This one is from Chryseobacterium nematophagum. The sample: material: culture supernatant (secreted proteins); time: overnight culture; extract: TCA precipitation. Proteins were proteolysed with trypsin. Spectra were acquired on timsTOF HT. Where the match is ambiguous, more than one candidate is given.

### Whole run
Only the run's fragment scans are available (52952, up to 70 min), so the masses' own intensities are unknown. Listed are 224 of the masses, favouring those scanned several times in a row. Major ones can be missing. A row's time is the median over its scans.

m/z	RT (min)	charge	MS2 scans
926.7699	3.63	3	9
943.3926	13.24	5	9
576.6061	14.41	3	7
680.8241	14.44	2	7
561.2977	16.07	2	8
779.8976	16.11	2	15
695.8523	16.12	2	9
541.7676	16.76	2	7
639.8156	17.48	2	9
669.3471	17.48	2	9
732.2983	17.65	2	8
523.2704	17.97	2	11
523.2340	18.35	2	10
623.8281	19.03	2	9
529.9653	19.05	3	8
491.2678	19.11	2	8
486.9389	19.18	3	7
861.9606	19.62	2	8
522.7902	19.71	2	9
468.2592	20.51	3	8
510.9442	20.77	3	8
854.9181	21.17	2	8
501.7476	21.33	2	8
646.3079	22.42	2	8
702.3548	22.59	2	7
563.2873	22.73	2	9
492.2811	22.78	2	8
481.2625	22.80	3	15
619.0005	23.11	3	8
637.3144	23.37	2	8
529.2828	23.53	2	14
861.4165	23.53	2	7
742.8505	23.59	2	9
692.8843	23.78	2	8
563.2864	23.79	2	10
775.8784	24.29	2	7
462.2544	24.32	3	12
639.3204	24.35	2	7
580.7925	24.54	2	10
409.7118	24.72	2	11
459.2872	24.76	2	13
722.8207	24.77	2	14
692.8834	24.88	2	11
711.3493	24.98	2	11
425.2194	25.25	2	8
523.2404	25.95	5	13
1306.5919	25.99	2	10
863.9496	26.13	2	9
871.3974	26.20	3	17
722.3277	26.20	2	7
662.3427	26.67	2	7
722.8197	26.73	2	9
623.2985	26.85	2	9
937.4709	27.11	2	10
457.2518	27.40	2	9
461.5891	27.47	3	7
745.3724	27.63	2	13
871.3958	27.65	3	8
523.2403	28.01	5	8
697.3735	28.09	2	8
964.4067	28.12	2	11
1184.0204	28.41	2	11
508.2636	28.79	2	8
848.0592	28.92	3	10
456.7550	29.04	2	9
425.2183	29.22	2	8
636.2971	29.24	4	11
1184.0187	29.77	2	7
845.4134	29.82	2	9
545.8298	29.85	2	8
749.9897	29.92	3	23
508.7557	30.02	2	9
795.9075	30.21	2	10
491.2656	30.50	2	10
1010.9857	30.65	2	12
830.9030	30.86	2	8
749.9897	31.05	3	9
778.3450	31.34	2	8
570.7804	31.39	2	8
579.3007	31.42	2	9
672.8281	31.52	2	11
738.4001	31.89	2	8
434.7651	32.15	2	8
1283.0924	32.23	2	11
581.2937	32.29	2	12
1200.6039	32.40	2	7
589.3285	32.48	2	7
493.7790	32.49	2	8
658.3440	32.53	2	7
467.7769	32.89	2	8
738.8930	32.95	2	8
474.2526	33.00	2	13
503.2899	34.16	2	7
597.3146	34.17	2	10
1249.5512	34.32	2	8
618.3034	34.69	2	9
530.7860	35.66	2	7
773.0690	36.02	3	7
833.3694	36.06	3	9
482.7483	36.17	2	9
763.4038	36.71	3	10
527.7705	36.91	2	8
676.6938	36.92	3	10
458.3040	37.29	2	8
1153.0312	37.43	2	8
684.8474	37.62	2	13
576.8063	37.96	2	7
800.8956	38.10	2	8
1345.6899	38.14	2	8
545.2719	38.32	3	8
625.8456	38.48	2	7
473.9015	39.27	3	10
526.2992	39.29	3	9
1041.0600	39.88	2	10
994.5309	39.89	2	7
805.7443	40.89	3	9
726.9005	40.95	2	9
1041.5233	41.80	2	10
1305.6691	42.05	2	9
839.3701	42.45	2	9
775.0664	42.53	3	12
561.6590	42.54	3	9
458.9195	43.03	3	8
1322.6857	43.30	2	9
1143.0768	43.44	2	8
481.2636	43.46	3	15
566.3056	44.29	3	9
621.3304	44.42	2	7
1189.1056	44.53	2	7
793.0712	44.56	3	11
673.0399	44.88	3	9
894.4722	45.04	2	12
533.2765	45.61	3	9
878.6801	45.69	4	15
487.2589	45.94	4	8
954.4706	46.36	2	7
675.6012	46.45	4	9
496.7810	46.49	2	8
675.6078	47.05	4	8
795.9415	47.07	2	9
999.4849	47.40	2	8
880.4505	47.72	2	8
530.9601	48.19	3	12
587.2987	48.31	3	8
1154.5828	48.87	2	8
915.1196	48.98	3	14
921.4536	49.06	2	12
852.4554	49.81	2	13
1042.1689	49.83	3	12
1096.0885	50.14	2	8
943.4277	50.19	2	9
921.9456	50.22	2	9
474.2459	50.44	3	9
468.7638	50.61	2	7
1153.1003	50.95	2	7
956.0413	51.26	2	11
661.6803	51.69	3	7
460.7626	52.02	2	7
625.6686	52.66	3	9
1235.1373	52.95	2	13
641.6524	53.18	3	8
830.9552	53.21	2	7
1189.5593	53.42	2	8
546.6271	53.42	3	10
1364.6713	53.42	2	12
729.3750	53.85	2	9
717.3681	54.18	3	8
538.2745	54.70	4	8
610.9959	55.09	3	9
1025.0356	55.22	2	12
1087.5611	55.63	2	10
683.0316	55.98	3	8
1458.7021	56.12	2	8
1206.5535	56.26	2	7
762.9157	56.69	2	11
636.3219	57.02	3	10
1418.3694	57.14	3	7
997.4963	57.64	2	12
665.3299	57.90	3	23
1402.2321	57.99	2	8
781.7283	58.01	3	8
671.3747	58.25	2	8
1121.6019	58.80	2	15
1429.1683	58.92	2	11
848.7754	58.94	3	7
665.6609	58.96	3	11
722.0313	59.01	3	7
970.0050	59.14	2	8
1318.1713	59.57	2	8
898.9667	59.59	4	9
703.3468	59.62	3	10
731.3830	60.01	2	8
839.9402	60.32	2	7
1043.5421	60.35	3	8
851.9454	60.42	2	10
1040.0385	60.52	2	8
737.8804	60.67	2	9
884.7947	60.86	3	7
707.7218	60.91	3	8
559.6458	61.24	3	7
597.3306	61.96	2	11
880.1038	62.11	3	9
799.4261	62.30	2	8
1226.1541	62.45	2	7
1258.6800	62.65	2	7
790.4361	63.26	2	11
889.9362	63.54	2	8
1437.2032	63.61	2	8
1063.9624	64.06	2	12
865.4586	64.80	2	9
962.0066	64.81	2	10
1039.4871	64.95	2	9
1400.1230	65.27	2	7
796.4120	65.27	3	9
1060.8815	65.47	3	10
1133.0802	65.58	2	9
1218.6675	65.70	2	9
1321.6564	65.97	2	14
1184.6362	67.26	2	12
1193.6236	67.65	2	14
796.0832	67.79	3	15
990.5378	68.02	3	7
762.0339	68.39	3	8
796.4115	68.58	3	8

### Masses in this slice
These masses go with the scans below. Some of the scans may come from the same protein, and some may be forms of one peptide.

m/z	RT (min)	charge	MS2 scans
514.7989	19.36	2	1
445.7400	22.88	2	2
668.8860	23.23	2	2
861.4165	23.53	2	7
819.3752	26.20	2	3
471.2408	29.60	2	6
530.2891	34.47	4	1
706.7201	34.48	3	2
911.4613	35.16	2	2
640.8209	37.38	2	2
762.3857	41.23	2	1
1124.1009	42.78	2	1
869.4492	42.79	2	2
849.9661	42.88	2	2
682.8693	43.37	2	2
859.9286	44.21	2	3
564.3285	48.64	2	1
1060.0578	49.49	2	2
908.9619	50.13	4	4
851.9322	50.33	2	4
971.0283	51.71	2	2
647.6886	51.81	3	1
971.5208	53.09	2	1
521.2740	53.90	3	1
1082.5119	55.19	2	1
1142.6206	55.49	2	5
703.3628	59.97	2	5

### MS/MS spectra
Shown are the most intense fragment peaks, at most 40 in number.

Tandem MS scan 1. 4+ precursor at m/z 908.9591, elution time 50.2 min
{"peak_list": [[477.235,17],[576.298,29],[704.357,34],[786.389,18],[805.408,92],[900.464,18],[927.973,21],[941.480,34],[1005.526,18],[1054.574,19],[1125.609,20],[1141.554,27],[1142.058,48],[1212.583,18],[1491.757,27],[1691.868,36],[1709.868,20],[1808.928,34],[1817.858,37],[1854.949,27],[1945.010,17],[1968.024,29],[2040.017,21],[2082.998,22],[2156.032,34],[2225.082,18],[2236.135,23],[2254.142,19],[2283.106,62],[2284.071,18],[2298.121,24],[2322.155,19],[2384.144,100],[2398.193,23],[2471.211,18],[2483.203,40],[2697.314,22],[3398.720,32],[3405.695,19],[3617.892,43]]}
Proposed peptide: NLYQNIYDKETMIGKVETISEASSLTQVENSK (prob. 0.90)
Source protein: Uncharacterized protein (D1632_16755, A0A3M7L7H2)
Explained peaks: 805.41 [y7+], 704.36 [y6+], 576.30 [y5+], 1491.76 [y27-H2O++], 2236.14 [b19-H2O+], 2697.31 [b24-H2O+], 2040.02 [b17+], 2254.14 [b19+], 3405.70 [y30+], 1005.53 [y9+], 900.46 [y8-H2O+], 477.24 [y4+]

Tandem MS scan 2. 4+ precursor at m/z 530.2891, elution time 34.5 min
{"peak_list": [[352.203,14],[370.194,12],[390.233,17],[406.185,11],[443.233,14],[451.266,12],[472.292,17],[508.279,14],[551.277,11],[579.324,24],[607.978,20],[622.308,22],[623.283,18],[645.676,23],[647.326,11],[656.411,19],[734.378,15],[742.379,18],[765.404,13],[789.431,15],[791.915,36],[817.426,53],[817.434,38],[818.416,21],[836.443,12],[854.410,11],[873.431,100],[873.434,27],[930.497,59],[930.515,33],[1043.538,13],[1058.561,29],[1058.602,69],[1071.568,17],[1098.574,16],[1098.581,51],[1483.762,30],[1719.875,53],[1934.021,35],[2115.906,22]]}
Proposed peptide: ALLTHVGAWAPKPEQEATAK (prob. 0.90)
Source protein: Aminotransferase class I/II-fold pyridoxal phosphate-dependent enzyme (D1632_11650, A0A3M7L6C9)
Explained peaks: 873.43 [y8+], 1719.88 [y16+], 1098.58 [y10+], 791.92 [y15++], 1934.02 [y18+], 1483.76 [y14+], 742.38 [y14++], 390.23 [y4+], 451.27 [int. LTHV], 647.33 [y6+]

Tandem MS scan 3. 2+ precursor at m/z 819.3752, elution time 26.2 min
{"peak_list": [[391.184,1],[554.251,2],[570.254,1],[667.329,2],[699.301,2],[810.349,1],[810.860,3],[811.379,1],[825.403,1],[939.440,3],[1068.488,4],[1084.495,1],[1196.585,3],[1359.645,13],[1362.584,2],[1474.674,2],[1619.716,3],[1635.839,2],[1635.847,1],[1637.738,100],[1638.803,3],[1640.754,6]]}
Proposed peptide: YDYKENSALYDEK (prob. 0.99)
Source protein: Uncharacterized protein (D1632_16755, A0A3M7L7H2)
Explained peaks: 1637.74 [prec+], 1359.65 [y11+], 1068.49 [y9+], 1196.59 [y10+], 939.44 [y8+], 810.86 [prec-NH3++], 1474.67 [y12+], 554.25 [y4+], 699.30 [b5+], 1362.58 [b11+], 667.33 [y5+], 391.18 [y3+], 825.40 [y7+], 1084.50 [b9+], 570.25 [b4+]

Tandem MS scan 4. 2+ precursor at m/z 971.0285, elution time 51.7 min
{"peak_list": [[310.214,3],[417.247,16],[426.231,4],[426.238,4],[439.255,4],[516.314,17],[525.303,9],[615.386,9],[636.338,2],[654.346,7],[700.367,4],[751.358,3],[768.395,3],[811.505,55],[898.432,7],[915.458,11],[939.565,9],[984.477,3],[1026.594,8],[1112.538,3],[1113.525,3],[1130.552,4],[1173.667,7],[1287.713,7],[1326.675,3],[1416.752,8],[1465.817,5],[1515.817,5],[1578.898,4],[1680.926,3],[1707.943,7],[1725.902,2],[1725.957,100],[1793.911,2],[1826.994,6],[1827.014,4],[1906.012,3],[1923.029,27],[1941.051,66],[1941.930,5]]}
Proposed peptide: NTPIVENFSQPVVVRLE (prob. 0.99)
Source protein: Uncharacterized protein (D1632_16755, A0A3M7L7H2)
Explained peaks: 1725.96 [y15+], 1941.05 [prec+], 811.51 [y7+], 516.31 [y4+], 417.25 [y3+], 915.46 [b8+], 939.57 [y8+], 615.39 [y5+], 525.30 [b5+], 1416.75 [y12+], 1026.59 [y9+], 1173.67 [y10+], 1287.71 [y11+], 1707.94 [y15-H2O+], 654.35 [b6+], 898.43 [b8-NH3+], 1826.99 [y16+], 1515.82 [y13+], 439.26 [int. PIVE], 1130.55 [b10+], 426.24 [b4+], 700.37 [y12-NH3++], 310.21 [int. PIV], 768.40 [b7+], 1326.68 [b12+], 1112.54 [b10-H2O+], 984.48 [b9-H2O+], 1113.53 [b10-NH3+], 751.36 [b7-NH3+], 1680.93 [b15+], 636.34 [b6-H2O+]

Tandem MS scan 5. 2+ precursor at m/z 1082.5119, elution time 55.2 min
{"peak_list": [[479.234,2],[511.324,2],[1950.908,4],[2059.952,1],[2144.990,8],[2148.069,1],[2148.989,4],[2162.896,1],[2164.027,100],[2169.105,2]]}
Proposed peptide: NVHQAEIDSAC(cam)EFIDFLR (prob. 0.60)
Source protein: L-glutamate gamma-semialdehyde dehydrogenase (pruA, A0A3M7LAH3), if the peptide is right
Explained peaks: 1950.91 [y16+], 479.23 [b4+]

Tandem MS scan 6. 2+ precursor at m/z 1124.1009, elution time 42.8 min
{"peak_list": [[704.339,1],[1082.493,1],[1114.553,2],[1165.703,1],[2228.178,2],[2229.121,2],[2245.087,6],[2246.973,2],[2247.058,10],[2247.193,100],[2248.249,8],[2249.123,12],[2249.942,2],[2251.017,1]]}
Proposed peptide: AYQNNLTNYPPANGLLSLRK (prob. 0.60)
Source protein: Aminotransferase class I/II-fold pyridoxal phosphate-dependent enzyme (D1632_11650, A0A3M7L6C9), if the peptide is right
Explained peaks: 2247.19 [prec+], 1165.70 [y11+], 704.34 [b6+], 1082.49 [b9+]

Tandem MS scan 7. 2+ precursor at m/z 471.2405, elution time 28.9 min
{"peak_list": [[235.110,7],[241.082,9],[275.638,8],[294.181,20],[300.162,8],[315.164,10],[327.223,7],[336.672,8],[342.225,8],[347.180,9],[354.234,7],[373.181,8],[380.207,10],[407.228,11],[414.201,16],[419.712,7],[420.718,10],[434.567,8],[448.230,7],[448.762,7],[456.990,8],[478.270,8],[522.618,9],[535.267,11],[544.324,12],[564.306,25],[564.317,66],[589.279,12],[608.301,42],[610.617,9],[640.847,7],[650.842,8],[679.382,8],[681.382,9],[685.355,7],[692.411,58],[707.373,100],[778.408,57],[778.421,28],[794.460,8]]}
Proposed peptide: YAVNEAFK (prob. 0.98)
Source protein: L-glutamate gamma-semialdehyde dehydrogenase (pruA, A0A3M7LAH3)
Explained peaks: 707.37 [y6+], 778.41 [y7+], 608.30 [y5+], 294.18 [y2+], 414.20 [int. AVNE], 235.11 [b2+]

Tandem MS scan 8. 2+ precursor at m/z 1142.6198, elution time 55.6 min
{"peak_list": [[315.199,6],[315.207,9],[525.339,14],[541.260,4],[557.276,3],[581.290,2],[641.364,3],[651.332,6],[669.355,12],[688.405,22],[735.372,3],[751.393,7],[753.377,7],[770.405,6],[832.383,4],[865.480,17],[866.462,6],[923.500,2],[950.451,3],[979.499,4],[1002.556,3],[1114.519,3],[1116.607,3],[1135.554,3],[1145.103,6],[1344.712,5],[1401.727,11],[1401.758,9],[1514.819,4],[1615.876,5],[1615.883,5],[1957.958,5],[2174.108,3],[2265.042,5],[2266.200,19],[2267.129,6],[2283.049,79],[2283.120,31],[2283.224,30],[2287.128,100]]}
Proposed peptide: GAEIANLTIGDLNSNIYPIPAK (prob. 0.90)
Source protein: Aminotransferase class I/II-fold pyridoxal phosphate-dependent enzyme (D1632_11650, A0A3M7L6C9)
Explained peaks: 688.41 [y6+], 865.48 [b9-H2O+], 525.34 [y5+], 669.36 [b7+], 1401.73 [y13+], 753.38 [b8-NH3+], 315.20 [y3+], 770.41 [b8+], 866.46 [b9-NH3+], 1344.71 [y12+], 1615.88 [y15+], 1514.82 [y14+], 1116.61 [y10+], 1002.56 [y9+], 641.36 [a7+], 923.50 [b10-NH3+]

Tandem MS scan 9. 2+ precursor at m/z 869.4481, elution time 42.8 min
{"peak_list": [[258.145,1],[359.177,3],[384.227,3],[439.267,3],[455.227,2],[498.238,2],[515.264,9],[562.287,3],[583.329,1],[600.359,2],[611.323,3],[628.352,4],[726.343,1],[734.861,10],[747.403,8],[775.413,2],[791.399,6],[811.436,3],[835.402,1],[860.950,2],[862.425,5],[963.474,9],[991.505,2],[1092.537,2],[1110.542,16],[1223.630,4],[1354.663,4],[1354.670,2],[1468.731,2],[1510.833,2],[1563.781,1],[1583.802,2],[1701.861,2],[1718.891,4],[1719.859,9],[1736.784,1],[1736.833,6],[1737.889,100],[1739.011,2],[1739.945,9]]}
Proposed peptide: GVINMIFTDGKNTAEK (prob. 0.99)
Source protein: L-glutamate gamma-semialdehyde dehydrogenase (pruA, A0A3M7LAH3)
Explained peaks: 1737.89 [prec+], 1110.54 [y10+], 734.86 [y13++], 963.47 [y9+], 515.26 [b5+], 747.40 [y7+], 791.40 [y14++], 862.43 [y8+], 628.35 [b6+], 1223.63 [y11+], 359.18 [int. INM], 562.29 [y5+], 384.23 [b4+], 611.32 [b6-NH3+], 498.24 [b5-NH3+], 775.41 [b7+], 1092.54 [y10-H2O+], 600.36 [a6+], 1354.67 [y12+], 1468.73 [y13+], 991.51 [b9+], 1563.78 [y14-H2O+], 726.34 [y13-NH3++], 258.15 [y2-H2O+]

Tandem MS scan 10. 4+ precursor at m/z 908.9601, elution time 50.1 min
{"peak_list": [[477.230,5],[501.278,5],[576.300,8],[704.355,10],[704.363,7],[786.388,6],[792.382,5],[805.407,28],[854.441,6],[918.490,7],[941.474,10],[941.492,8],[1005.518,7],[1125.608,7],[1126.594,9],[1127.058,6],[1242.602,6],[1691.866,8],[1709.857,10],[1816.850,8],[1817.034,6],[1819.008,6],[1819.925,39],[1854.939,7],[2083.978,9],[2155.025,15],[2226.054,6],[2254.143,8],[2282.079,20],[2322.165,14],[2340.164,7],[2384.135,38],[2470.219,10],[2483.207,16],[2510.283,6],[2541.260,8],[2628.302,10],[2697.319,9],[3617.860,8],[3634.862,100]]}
The same precursor as scan 1 and at about the same time. The peaks in common include that scan's b19+, y4+, y5+, y6+, y7+ and y9+.
Proposed peptide: NLYQNIYDKETMIGKVETISEASSLTQVENSK (prob. 0.90)
Source protein: Uncharacterized protein (D1632_16755, A0A3M7L7H2)
Explained peaks: 805.41 [y7+], 2470.22 [b21+], 2628.30 [b23+], 704.36 [y6+], 2697.32 [b24-H2O+], 2254.14 [b19+], 576.30 [y5+], 2541.26 [b22+], 1005.52 [y9+], 918.49 [y8+], 477.23 [y4+]

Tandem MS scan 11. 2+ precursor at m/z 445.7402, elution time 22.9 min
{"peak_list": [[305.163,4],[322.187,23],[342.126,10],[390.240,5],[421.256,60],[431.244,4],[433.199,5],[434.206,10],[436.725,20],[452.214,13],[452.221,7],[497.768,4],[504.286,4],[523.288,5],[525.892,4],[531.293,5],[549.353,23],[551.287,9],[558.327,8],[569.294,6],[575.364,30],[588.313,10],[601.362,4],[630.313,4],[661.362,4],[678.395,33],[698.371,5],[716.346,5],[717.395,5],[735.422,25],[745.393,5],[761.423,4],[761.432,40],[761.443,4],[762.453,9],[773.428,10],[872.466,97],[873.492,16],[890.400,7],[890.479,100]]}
Proposed peptide: no confident match

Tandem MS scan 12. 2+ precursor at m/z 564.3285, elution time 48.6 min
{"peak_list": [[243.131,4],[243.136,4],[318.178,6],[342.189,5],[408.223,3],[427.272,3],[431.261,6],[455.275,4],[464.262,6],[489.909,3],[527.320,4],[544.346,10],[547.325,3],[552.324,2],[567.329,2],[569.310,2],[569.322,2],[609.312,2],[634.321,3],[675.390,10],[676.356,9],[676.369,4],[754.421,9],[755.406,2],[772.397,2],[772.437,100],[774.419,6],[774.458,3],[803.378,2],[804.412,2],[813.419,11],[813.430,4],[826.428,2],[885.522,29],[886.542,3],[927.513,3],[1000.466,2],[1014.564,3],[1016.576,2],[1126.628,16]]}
Proposed peptide: IEIPMIINGK (prob. 0.99)
Source protein: L-glutamate gamma-semialdehyde dehydrogenase (pruA, A0A3M7LAH3)
Explained peaks: 772.44 [y7+], 885.52 [y8+], 544.35 [y5+], 675.39 [y6+], 431.26 [y4+], 318.18 [y3+], 527.32 [y5-NH3+], 243.14 [b2+], 1014.56 [y9+], 569.31 [int. PMIIN], 755.41 [y7-NH3+]

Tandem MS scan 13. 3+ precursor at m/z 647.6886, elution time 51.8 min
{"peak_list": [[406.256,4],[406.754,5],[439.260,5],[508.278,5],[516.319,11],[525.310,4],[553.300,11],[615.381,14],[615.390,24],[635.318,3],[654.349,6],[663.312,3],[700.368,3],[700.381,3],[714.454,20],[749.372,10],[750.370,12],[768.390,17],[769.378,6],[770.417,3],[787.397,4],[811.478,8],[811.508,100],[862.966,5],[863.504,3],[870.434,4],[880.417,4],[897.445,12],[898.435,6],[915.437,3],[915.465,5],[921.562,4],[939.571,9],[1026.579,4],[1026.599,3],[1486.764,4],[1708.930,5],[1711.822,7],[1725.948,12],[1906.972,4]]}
Same neutral mass as scan 4, in a different charge state and at about the same time. The peaks in common include scan 4's b7+, b8+, y4+, y5+, y7+, y8+, y9+ and y15+.
Proposed peptide: NTPIVENFSQPVVVRLE (prob. 0.99)
Source protein: Uncharacterized protein (D1632_16755, A0A3M7L7H2)
Explained peaks: 811.51 [y7+], 714.45 [y6+], 768.39 [b7+], 615.38 [y5+], 1725.95 [y15+], 897.45 [b8-H2O+], 750.37 [b7-H2O+], 553.30 [int. PIVEN], 516.32 [y4+], 939.57 [y8+], 898.44 [b8-NH3+], 654.35 [b6+], 508.28 [b5-NH3+], 915.47 [b8+], 439.26 [int. PIVE], 1708.93 [y15-NH3+], 406.26 [y7++], 525.31 [b5+], 921.56 [y8-H2O+], 1026.60 [y9+], 700.37 [y12-NH3++]

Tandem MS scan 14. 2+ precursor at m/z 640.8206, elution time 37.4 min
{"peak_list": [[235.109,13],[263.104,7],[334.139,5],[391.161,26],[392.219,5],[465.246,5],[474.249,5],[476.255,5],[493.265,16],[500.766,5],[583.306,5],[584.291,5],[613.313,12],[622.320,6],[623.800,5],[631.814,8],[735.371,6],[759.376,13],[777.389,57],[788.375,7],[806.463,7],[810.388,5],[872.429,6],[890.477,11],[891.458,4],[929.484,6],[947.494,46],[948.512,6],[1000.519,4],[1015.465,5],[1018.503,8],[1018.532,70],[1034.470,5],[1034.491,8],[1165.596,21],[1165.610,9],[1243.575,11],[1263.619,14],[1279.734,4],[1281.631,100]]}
Proposed peptide: DFAGLHFTGSTK (prob. 0.99)
Source protein: L-glutamate gamma-semialdehyde dehydrogenase (pruA, A0A3M7LAH3)
Explained peaks: 1018.53 [y10+], 777.39 [y7+], 947.49 [y9+], 391.16 [b4+], 1165.60 [y11+], 493.27 [y5+], 759.38 [y7-H2O+], 235.11 [a2+], 890.48 [y8+], 631.81 [prec-H2O++], 263.10 [b2+], 788.38 [b7+], 622.32 [y6-H2O+], 929.48 [y9-H2O+], 1015.47 [b10-H2O+], 474.25 [y9++], 583.31 [y11++], 392.22 [y4+], 334.14 [b3+], 465.25 [y9-H2O++], 500.77 [y10-H2O++], 1000.52 [y10-H2O+]

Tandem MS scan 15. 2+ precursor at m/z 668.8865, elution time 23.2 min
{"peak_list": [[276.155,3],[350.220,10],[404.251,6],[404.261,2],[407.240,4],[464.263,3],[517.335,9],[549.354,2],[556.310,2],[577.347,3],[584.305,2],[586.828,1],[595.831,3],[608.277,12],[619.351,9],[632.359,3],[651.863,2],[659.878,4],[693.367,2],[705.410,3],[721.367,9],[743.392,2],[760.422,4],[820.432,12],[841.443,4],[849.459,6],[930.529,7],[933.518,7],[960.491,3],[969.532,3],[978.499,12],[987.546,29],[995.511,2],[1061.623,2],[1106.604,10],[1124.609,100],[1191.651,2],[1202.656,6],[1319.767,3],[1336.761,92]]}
Proposed peptide: VLHGGIQDLKEK (prob. 0.99)
Source protein: Aminotransferase class I/II-fold pyridoxal phosphate-dependent enzyme (D1632_11650, A0A3M7L6C9)
Explained peaks: 1124.61 [y10+], 1336.76 [prec+], 987.55 [y9+], 820.43 [b8+], 350.22 [b3+], 1106.60 [y10-H2O+], 517.34 [y4+], 619.35 [y11++], 933.52 [b9+], 930.53 [y8+], 404.25 [y3+], 760.42 [y6+], 407.24 [b4+], 659.88 [prec-H2O++], 464.26 [b5+], 595.83 [b11++], 969.53 [y9-H2O+], 577.35 [b6+], 276.16 [y2+], 632.36 [y5+], 705.41 [b7+], 549.35 [a6+], 743.39 [y6-NH3+], 586.83 [b11-H2O++]

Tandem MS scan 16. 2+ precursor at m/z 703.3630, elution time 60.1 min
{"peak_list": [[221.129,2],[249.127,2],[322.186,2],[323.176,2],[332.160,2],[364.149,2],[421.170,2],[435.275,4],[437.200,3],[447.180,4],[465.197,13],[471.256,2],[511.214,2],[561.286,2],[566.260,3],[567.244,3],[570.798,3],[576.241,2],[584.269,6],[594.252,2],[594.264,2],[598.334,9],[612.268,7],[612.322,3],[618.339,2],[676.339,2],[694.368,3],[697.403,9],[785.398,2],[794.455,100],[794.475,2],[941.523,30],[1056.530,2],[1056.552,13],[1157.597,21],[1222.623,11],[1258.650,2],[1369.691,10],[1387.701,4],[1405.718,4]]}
Proposed peptide: FTTDFPVYLFR (prob. 0.99)
Source protein: Uncharacterized protein (D1632_16755, A0A3M7L7H2)
Explained peaks: 794.46 [y6+], 941.52 [y7+], 1157.60 [y9+], 1056.55 [y8+], 465.20 [b4+], 598.33 [y4+], 697.40 [y5+], 612.27 [b5+], 584.27 [a5+], 435.28 [y3+], 1405.72 [prec+], 437.20 [a4+], 322.19 [y2+], 364.15 [int. TDF], 594.25 [b5-H2O+], 221.13 [a2+], 1258.65 [y10+], 332.16 [b3-H2O+]

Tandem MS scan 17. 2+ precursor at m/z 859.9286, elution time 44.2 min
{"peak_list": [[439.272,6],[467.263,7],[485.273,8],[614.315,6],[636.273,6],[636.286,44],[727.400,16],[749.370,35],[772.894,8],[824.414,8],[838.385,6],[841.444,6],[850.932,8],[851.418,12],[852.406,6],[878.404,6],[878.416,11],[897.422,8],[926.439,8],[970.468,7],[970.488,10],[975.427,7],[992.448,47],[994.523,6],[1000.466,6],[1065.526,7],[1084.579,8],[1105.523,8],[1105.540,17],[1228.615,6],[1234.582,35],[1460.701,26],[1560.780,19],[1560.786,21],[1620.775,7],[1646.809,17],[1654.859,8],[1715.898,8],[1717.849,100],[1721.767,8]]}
Proposed peptide: ASVGGLEINEIGGM(ox)MPK (prob. 0.50); or ASVGGLEINEIGGMM(ox)PK (prob. 0.45)
Source protein: Aminotransferase class I/II-fold pyridoxal phosphate-dependent enzyme (D1632_11650, A0A3M7L6C9)
Explained peaks, assuming the first: 992.45 [y9+], 636.29 [y6+], 1234.58 [y11+], 749.37 [y7+], 1560.78 [y15+], 1105.54 [y10+], 727.40 [b8+], 851.42 [prec-NH3++], 878.42 [y8+], 970.49 [b10+], 485.27 [b6+], 824.41 [y16++], 975.43 [y9-NH3+], 467.26 [b6-H2O+], 614.32 [b7+], 841.44 [b9+]

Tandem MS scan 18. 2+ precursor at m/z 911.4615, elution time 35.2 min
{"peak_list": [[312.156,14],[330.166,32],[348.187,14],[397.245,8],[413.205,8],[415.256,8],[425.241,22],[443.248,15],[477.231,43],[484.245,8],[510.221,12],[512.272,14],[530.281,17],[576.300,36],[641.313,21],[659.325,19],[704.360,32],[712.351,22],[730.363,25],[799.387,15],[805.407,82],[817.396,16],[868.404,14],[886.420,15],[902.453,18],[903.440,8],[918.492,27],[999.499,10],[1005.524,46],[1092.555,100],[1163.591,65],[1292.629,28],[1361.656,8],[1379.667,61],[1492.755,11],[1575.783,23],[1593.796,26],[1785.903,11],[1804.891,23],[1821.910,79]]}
Compared with scan 1, the neutral mass is about 1810.90 Da lighter. Recurring here: that scan's y4+, y5+, y6+, y7+ and y9+. Shifted by that mass: that scan's b19+ to 443.25 (b4+ here).
Proposed peptide: VETISEASSLTQVENSK (prob. 0.99)
Source protein: Uncharacterized protein (D1632_16755, A0A3M7L7H2)
Explained peaks: 1092.56 [y10+], 805.41 [y7+], 1821.91 [prec+], 1163.59 [y11+], 1379.67 [y13+], 1005.52 [y9+], 477.23 [y4+], 576.30 [y5+], 330.17 [b3+], 704.36 [y6+], 1292.63 [y12+], 918.49 [y8+], 1593.80 [y15+], 730.36 [b7+], 1575.78 [y15-H2O+], 425.24 [b4-H2O+], 712.35 [b7-H2O+], 641.31 [b6-H2O+], 659.33 [b6+], 902.45 [prec-H2O++], 530.28 [b5+], 817.40 [b8+], 886.42 [b9-H2O+], 443.25 [b4+], 799.39 [b8-H2O+], 348.19 [y3+], 312.16 [b3-H2O+], 512.27 [b5-H2O+], 1492.76 [y14+], 999.50 [b10-H2O+], 415.26 [a4+], 1361.66 [y13-H2O+]

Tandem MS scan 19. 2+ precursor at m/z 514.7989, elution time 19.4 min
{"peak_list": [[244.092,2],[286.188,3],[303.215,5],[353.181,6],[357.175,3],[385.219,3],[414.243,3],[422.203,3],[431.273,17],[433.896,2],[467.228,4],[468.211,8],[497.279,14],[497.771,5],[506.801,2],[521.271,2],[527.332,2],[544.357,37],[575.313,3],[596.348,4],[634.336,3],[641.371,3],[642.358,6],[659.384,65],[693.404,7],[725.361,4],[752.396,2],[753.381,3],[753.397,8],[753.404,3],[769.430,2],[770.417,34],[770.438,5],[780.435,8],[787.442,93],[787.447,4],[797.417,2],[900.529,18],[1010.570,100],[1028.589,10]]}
Proposed peptide: QLQDLQKR (prob. 0.99)
Source protein: Uncharacterized protein (D1632_16755, A0A3M7L7H2)
Explained peaks: 787.44 [y6+], 659.38 [y5+], 544.36 [y4+], 770.42 [y6-NH3+], 900.53 [y7+], 431.27 [y3+], 1028.59 [prec+], 468.21 [b4-NH3+], 642.36 [y5-NH3+], 353.18 [b3-NH3+], 303.22 [y2+], 467.23 [b4-H2O+], 414.24 [y3-NH3+], 385.22 [y6-H2O++], 357.18 [int. LQD], 286.19 [y2-NH3+], 641.37 [y5-H2O+], 769.43 [y6-H2O+], 527.33 [y4-NH3+], 244.09 [int. QD]

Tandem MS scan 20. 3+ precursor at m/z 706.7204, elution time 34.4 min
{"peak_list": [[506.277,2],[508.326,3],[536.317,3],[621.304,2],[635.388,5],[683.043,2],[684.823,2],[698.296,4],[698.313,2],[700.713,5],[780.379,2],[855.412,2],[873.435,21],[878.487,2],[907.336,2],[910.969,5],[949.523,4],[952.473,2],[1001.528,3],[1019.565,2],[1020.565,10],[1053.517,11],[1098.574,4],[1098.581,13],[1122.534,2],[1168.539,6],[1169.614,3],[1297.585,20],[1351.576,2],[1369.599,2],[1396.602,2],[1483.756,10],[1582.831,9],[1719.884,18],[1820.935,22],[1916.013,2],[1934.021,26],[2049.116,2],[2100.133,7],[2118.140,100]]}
The same neutral mass as scan 2, at another charge and at about the same time. The peaks in common include that scan's y8+, y10+, y14+, y16+ and y18+.
Proposed peptide: ALLTHVGAWAPKPEQEATAK (prob. 0.90)
Source protein: Aminotransferase class I/II-fold pyridoxal phosphate-dependent enzyme (D1632_11650, A0A3M7L6C9)
Explained peaks: 2118.14 [prec+], 1934.02 [y18+], 1820.94 [y17+], 873.44 [y8+], 1719.88 [y16+], 1098.58 [y10+], 1020.57 [b10+], 1483.76 [y14+], 1582.83 [y15+], 910.97 [y17++], 635.39 [b6+], 700.71 [prec-H2O+++], 949.52 [b9+], 536.32 [b5+], 508.33 [a5+], 1169.61 [y11+], 1001.53 [y9+], 683.04 [y19+++], 1916.01 [y18-H2O+]

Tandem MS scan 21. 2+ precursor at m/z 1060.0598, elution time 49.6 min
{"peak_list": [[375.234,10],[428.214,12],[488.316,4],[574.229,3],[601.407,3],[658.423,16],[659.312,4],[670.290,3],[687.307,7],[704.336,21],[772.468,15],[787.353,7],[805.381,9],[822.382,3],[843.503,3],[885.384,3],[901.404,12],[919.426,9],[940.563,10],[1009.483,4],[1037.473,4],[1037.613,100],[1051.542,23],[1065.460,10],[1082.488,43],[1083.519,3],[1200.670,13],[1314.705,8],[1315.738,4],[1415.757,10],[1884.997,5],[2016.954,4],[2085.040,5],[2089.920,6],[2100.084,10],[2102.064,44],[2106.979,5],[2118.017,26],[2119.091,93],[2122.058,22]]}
Proposed peptide: AYQNNLTNYPPANGLLSLR (prob. 0.99)
Source protein: Aminotransferase class I/II-fold pyridoxal phosphate-dependent enzyme (D1632_11650, A0A3M7L6C9)
Explained peaks: 1037.61 [y10+], 2119.09 [prec+], 1082.49 [b9+], 1051.54 [prec-NH3++], 704.34 [b6+], 658.42 [y6+], 772.47 [y7+], 1200.67 [y11+], 901.40 [b8-H2O+], 1415.76 [y13+], 1065.46 [b9-NH3+], 940.56 [y9+], 375.23 [y3+], 805.38 [b7+], 919.43 [b8+], 1314.71 [y12+], 687.31 [b6-NH3+], 1885.00 [y17+], 488.32 [y4+], 601.41 [y5+], 843.50 [y8+], 574.23 [b5-NH3+]

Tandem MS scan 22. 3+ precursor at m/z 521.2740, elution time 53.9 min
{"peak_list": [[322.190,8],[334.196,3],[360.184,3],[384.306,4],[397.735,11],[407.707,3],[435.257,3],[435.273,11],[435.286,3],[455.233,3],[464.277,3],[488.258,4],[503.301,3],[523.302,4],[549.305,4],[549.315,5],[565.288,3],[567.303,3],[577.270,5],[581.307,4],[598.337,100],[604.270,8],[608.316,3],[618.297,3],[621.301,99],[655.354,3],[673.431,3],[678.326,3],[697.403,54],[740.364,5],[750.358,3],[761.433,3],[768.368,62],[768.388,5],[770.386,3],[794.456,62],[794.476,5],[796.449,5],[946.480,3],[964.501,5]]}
Relative to scan 16, the neutral mass is about 156.09 Da heavier. Shared peaks include scan 16's y2+, y3+, y4+, y5+ and y6+. Moved by the same mass: that scan's b4+ to 621.30 (b5+ here), b5+ to 768.37 (b6+ here).
Proposed peptide: RFTTDFPVYLFR (prob. 0.90)
Source protein: Uncharacterized protein (D1632_16755, A0A3M7L7H2)
Explained peaks: 598.34 [y4+], 621.30 [b5+], 794.46 [y6+], 768.37 [b6+], 697.40 [y5+], 435.27 [y3+], 397.74 [y6++], 322.19 [y2+], 604.27 [b5-NH3+], 964.50 [b8+], 488.26 [b4-H2O+], 581.31 [y4-NH3+], 750.36 [b6-H2O+], 946.48 [b8-H2O+]

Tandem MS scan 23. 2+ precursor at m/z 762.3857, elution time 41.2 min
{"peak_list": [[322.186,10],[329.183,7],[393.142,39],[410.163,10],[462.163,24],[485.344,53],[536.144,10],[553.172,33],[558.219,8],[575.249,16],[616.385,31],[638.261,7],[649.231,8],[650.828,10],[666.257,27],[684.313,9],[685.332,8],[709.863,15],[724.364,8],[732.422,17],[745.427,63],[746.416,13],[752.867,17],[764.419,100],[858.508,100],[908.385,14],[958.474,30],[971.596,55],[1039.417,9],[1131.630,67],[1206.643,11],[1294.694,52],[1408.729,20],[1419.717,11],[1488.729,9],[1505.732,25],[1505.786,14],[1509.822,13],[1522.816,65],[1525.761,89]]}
Proposed peptide: DNYC(cam)LIEMPIKK (prob. 0.99)
Source protein: Hotdog fold thioesterase (D1631_00775, A0A3M7TD49)
Explained peaks: 858.51 [y7+], 1131.63 [y9+], 745.43 [y6+], 971.60 [y8+], 485.34 [y4+], 1294.69 [y10+], 393.14 [b3+], 553.17 [b4+], 616.39 [y5+], 666.26 [b5+], 1408.73 [y11+], 908.39 [b7+], 536.14 [b4-NH3+], 1039.42 [b8+], 649.23 [b5-NH3+], 638.26 [a5+]

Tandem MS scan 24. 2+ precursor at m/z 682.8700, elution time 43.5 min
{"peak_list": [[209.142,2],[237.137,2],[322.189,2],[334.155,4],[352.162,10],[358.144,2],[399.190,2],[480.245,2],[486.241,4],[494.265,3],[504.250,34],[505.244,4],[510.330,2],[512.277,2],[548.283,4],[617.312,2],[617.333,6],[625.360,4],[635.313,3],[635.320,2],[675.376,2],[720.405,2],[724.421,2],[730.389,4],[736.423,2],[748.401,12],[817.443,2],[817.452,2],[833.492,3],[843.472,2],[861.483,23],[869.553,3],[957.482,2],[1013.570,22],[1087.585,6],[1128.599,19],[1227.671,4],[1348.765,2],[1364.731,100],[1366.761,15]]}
Proposed peptide: HVDPVSLLPEMK (prob. 0.99)
Source protein: Aminotransferase class I/II-fold pyridoxal phosphate-dependent enzyme (D1632_11650, A0A3M7L6C9)
Explained peaks: 1364.73 [prec+], 504.25 [y4+], 861.48 [b8+], 1013.57 [y9+], 1128.60 [y10+], 748.40 [b7+], 352.16 [b3+], 617.33 [y5+], 1087.59 [b10+], 730.39 [b7-H2O+], 486.24 [y4-H2O+], 334.16 [b3-H2O+], 548.28 [b5+], 1227.67 [y11+], 833.49 [a8+], 635.31 [b6+], 617.31 [b6-H2O+], 817.45 [y7+], 209.14 [a2+], 237.14 [b2+], 510.33 [int. PVSLL], 843.47 [b8-H2O+], 399.19 [int. DPVS], 720.41 [a7+], 358.14 [int. PEM]

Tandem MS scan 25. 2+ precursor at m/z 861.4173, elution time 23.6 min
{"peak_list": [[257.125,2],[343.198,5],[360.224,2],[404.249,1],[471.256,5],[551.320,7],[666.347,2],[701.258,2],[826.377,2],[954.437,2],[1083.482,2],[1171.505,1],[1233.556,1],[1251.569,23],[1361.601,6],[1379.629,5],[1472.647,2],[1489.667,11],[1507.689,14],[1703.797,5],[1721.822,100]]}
Proposed peptide: no confident match

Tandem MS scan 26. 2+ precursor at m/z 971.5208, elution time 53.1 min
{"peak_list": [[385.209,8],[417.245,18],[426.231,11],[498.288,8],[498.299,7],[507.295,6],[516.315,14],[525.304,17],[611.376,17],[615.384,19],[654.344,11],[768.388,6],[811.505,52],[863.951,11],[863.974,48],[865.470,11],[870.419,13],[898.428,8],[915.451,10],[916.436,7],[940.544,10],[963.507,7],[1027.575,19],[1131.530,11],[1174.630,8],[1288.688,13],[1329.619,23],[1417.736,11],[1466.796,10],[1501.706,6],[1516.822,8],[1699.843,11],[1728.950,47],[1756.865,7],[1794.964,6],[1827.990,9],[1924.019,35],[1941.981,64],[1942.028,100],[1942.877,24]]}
Relative to scan 13, the neutral mass is about 0.98 Da heavier. Recurring here: that scan's b5+, b6+, b7+, b8+, y4+, y5+ and y7+. Shifted by that mass: that scan's y8+ to 940.54, y9+ to 1027.58.
Proposed peptide: NTPIVENFSQ(deam)PVVVRLE (prob. 0.99)
Source protein: Uncharacterized protein (D1632_16755, A0A3M7L7H2)
Explained peaks: 1942.03 [prec+], 811.51 [y7+], 863.97 [y15++], 615.38 [y5+], 1027.58 [y9+], 417.25 [y3+], 525.30 [b5+], 516.32 [y4+], 1288.69 [y11+], 654.34 [b6+], 1417.74 [y12+], 1131.53 [b10+], 426.23 [b4+], 940.54 [y8+], 915.45 [b8+], 1827.99 [y16+], 1174.63 [y10+], 1516.82 [y13+], 898.43 [b8-NH3+], 498.30 [y4-H2O+], 768.39 [b7+], 1794.96 [b16+], 507.30 [b5-H2O+]

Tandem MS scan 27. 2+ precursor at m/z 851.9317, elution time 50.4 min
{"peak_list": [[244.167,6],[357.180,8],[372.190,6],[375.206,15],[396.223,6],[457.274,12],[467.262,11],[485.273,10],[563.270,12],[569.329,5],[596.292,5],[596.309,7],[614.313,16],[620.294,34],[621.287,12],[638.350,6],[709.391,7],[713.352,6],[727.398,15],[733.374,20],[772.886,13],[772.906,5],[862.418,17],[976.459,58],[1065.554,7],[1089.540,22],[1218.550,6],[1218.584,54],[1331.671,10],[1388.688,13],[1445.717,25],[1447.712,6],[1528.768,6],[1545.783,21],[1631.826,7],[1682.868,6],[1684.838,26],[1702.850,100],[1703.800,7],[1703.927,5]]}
Proposed peptide: ASVGGLEINEIGGMMPK (prob. 0.99)
Source protein: Aminotransferase class I/II-fold pyridoxal phosphate-dependent enzyme (D1632_11650, A0A3M7L6C9)
Explained peaks: 1702.85 [prec+], 976.46 [y9+], 1218.58 [y11+], 620.29 [y6+], 1445.72 [y14+], 1089.54 [y10+], 733.37 [y7+], 862.42 [y8+], 614.31 [b7+], 727.40 [b8+], 375.21 [y3+], 1388.69 [y13+], 772.89 [y15++], 457.27 [a6+], 563.27 [y5+], 467.26 [b6-H2O+], 485.27 [b6+], 1331.67 [y12+], 596.31 [b7-H2O+], 1065.55 [b11-H2O+], 709.39 [b8-H2O+], 1631.83 [y16+], 372.19 [b5+], 244.17 [y2+]

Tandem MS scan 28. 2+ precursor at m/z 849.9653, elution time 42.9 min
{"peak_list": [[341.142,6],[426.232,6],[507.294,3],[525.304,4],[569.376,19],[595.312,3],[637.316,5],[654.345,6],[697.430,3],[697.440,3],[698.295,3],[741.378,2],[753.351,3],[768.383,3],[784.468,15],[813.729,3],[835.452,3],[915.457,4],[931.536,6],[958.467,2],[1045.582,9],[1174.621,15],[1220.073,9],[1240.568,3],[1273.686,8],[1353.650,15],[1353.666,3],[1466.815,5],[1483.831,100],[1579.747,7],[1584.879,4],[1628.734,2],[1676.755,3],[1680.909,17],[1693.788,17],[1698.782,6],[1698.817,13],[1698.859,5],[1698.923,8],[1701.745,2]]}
Relative to scan 4, the neutral mass is about 242.13 Da lighter. The peaks in common include scan 4's b4+, b5+, b6+, b7+ and b8+. Moved by the same mass: scan 4's y7+ to 569.38 (y5+ here), y8+ to 697.44 (y6+ here), y9+ to 784.47 (y7+ here), y10+ to 931.54 (y8+ here), y11+ to 1045.58 (y9+ here).
Proposed peptide: NTPIVENFSQPVVVR (prob. 0.99)
Source protein: Uncharacterized protein (D1632_16755, A0A3M7L7H2)
Explained peaks: 1483.83 [y13+], 569.38 [y5+], 1174.62 [y10+], 784.47 [y7+], 1045.58 [y9+], 1698.92 [prec+], 1273.69 [y11+], 426.23 [b4+], 654.35 [b6+], 931.54 [y8+], 637.32 [b6-NH3+], 1466.82 [y13-NH3+], 915.46 [b8+], 1584.88 [y14+], 525.30 [b5+], 507.29 [b5-H2O+], 697.44 [y6+], 768.38 [b7+]

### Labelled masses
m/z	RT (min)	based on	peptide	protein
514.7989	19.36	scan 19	QLQDLQKR	Uncharacterized protein (A0A3M7L7H2)
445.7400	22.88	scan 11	unassigned	-
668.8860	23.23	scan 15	VLHGGIQDLKEK	Aminotransferase class I/II-fold pyridoxal phosphate-dependent enzyme (A0A3M7L6C9)
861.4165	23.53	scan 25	unassigned	-
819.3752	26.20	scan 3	YDYKENSALYDEK	Uncharacterized protein (A0A3M7L7H2)
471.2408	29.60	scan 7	YAVNEAFK	pruA
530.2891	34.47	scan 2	ALLTHVGAWAPKPEQEATAK	Aminotransferase class I/II-fold pyridoxal phosphate-dependent enzyme (A0A3M7L6C9)
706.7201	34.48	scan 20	ALLTHVGAWAPKPEQEATAK	Aminotransferase class I/II-fold pyridoxal phosphate-dependent enzyme (A0A3M7L6C9)
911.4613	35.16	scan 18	VETISEASSLTQVENSK	Uncharacterized protein (A0A3M7L7H2)
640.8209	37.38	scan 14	DFAGLHFTGSTK	pruA
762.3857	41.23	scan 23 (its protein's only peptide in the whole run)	DNYC(cam)LIEMPIKK	Hotdog fold thioesterase (A0A3M7TD49) (rests on one peptide)
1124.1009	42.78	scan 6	AYQNNLTNYPPANGLLSLRK (uncertain)	Aminotransferase class I/II-fold pyridoxal phosphate-dependent enzyme (A0A3M7L6C9), if the peptide is right
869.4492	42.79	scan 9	GVINMIFTDGKNTAEK	pruA
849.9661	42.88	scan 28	NTPIVENFSQPVVVR	Uncharacterized protein (A0A3M7L7H2)
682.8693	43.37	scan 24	HVDPVSLLPEMK	Aminotransferase class I/II-fold pyridoxal phosphate-dependent enzyme (A0A3M7L6C9)
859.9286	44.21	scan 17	ASVGGLEINEIGGM(ox)MPK (site uncertain)	Aminotransferase class I/II-fold pyridoxal phosphate-dependent enzyme (A0A3M7L6C9)
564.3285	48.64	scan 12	IEIPMIINGK	pruA
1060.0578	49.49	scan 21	AYQNNLTNYPPANGLLSLR	Aminotransferase class I/II-fold pyridoxal phosphate-dependent enzyme (A0A3M7L6C9)
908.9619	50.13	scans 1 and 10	NLYQNIYDKETMIGKVETISEASSLTQVENSK	Uncharacterized protein (A0A3M7L7H2)
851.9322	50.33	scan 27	ASVGGLEINEIGGMMPK	Aminotransferase class I/II-fold pyridoxal phosphate-dependent enzyme (A0A3M7L6C9)
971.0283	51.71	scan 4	NTPIVENFSQPVVVRLE	Uncharacterized protein (A0A3M7L7H2)
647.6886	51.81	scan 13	NTPIVENFSQPVVVRLE	Uncharacterized protein (A0A3M7L7H2)
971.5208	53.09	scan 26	NTPIVENFSQ(deam)PVVVRLE	Uncharacterized protein (A0A3M7L7H2)
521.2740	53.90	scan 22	RFTTDFPVYLFR	Uncharacterized protein (A0A3M7L7H2)
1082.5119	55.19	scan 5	NVHQAEIDSAC(cam)EFIDFLR (uncertain)	pruA, if the peptide is right
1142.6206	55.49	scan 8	GAEIANLTIGDLNSNIYPIPAK	Aminotransferase class I/II-fold pyridoxal phosphate-dependent enzyme (A0A3M7L6C9)
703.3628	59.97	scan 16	FTTDFPVYLFR	Uncharacterized protein (A0A3M7L7H2)

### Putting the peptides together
- Scans 1, 3, 4, 10, 13, 16, 18, 19, 22, 26 and 28: 8 peptides of Uncharacterized protein (D1632_16755, A0A3M7L7H2). These scans cover residues 32-44, 58-108 and 164-180 of its 180 residues.
- Scans 2, 8, 15, 17, 20, 21, 24 and 27: 6 peptides of Aminotransferase class I/II-fold pyridoxal phosphate-dependent enzyme (D1632_11650, A0A3M7L6C9). These scans cover residues 29-50, 58-76, 224-235, 270-289, 314-325 and 392-408 of its 417 residues. Scan 6 may belong here too.
- Scans 7, 9, 12 and 14: 4 peptides of L-glutamate gamma-semialdehyde dehydrogenase (pruA, A0A3M7LAH3). These scans cover residues 41-50, 236-251, 257-268 and 466-473 of its 541 residues. Scan 5 may belong here too.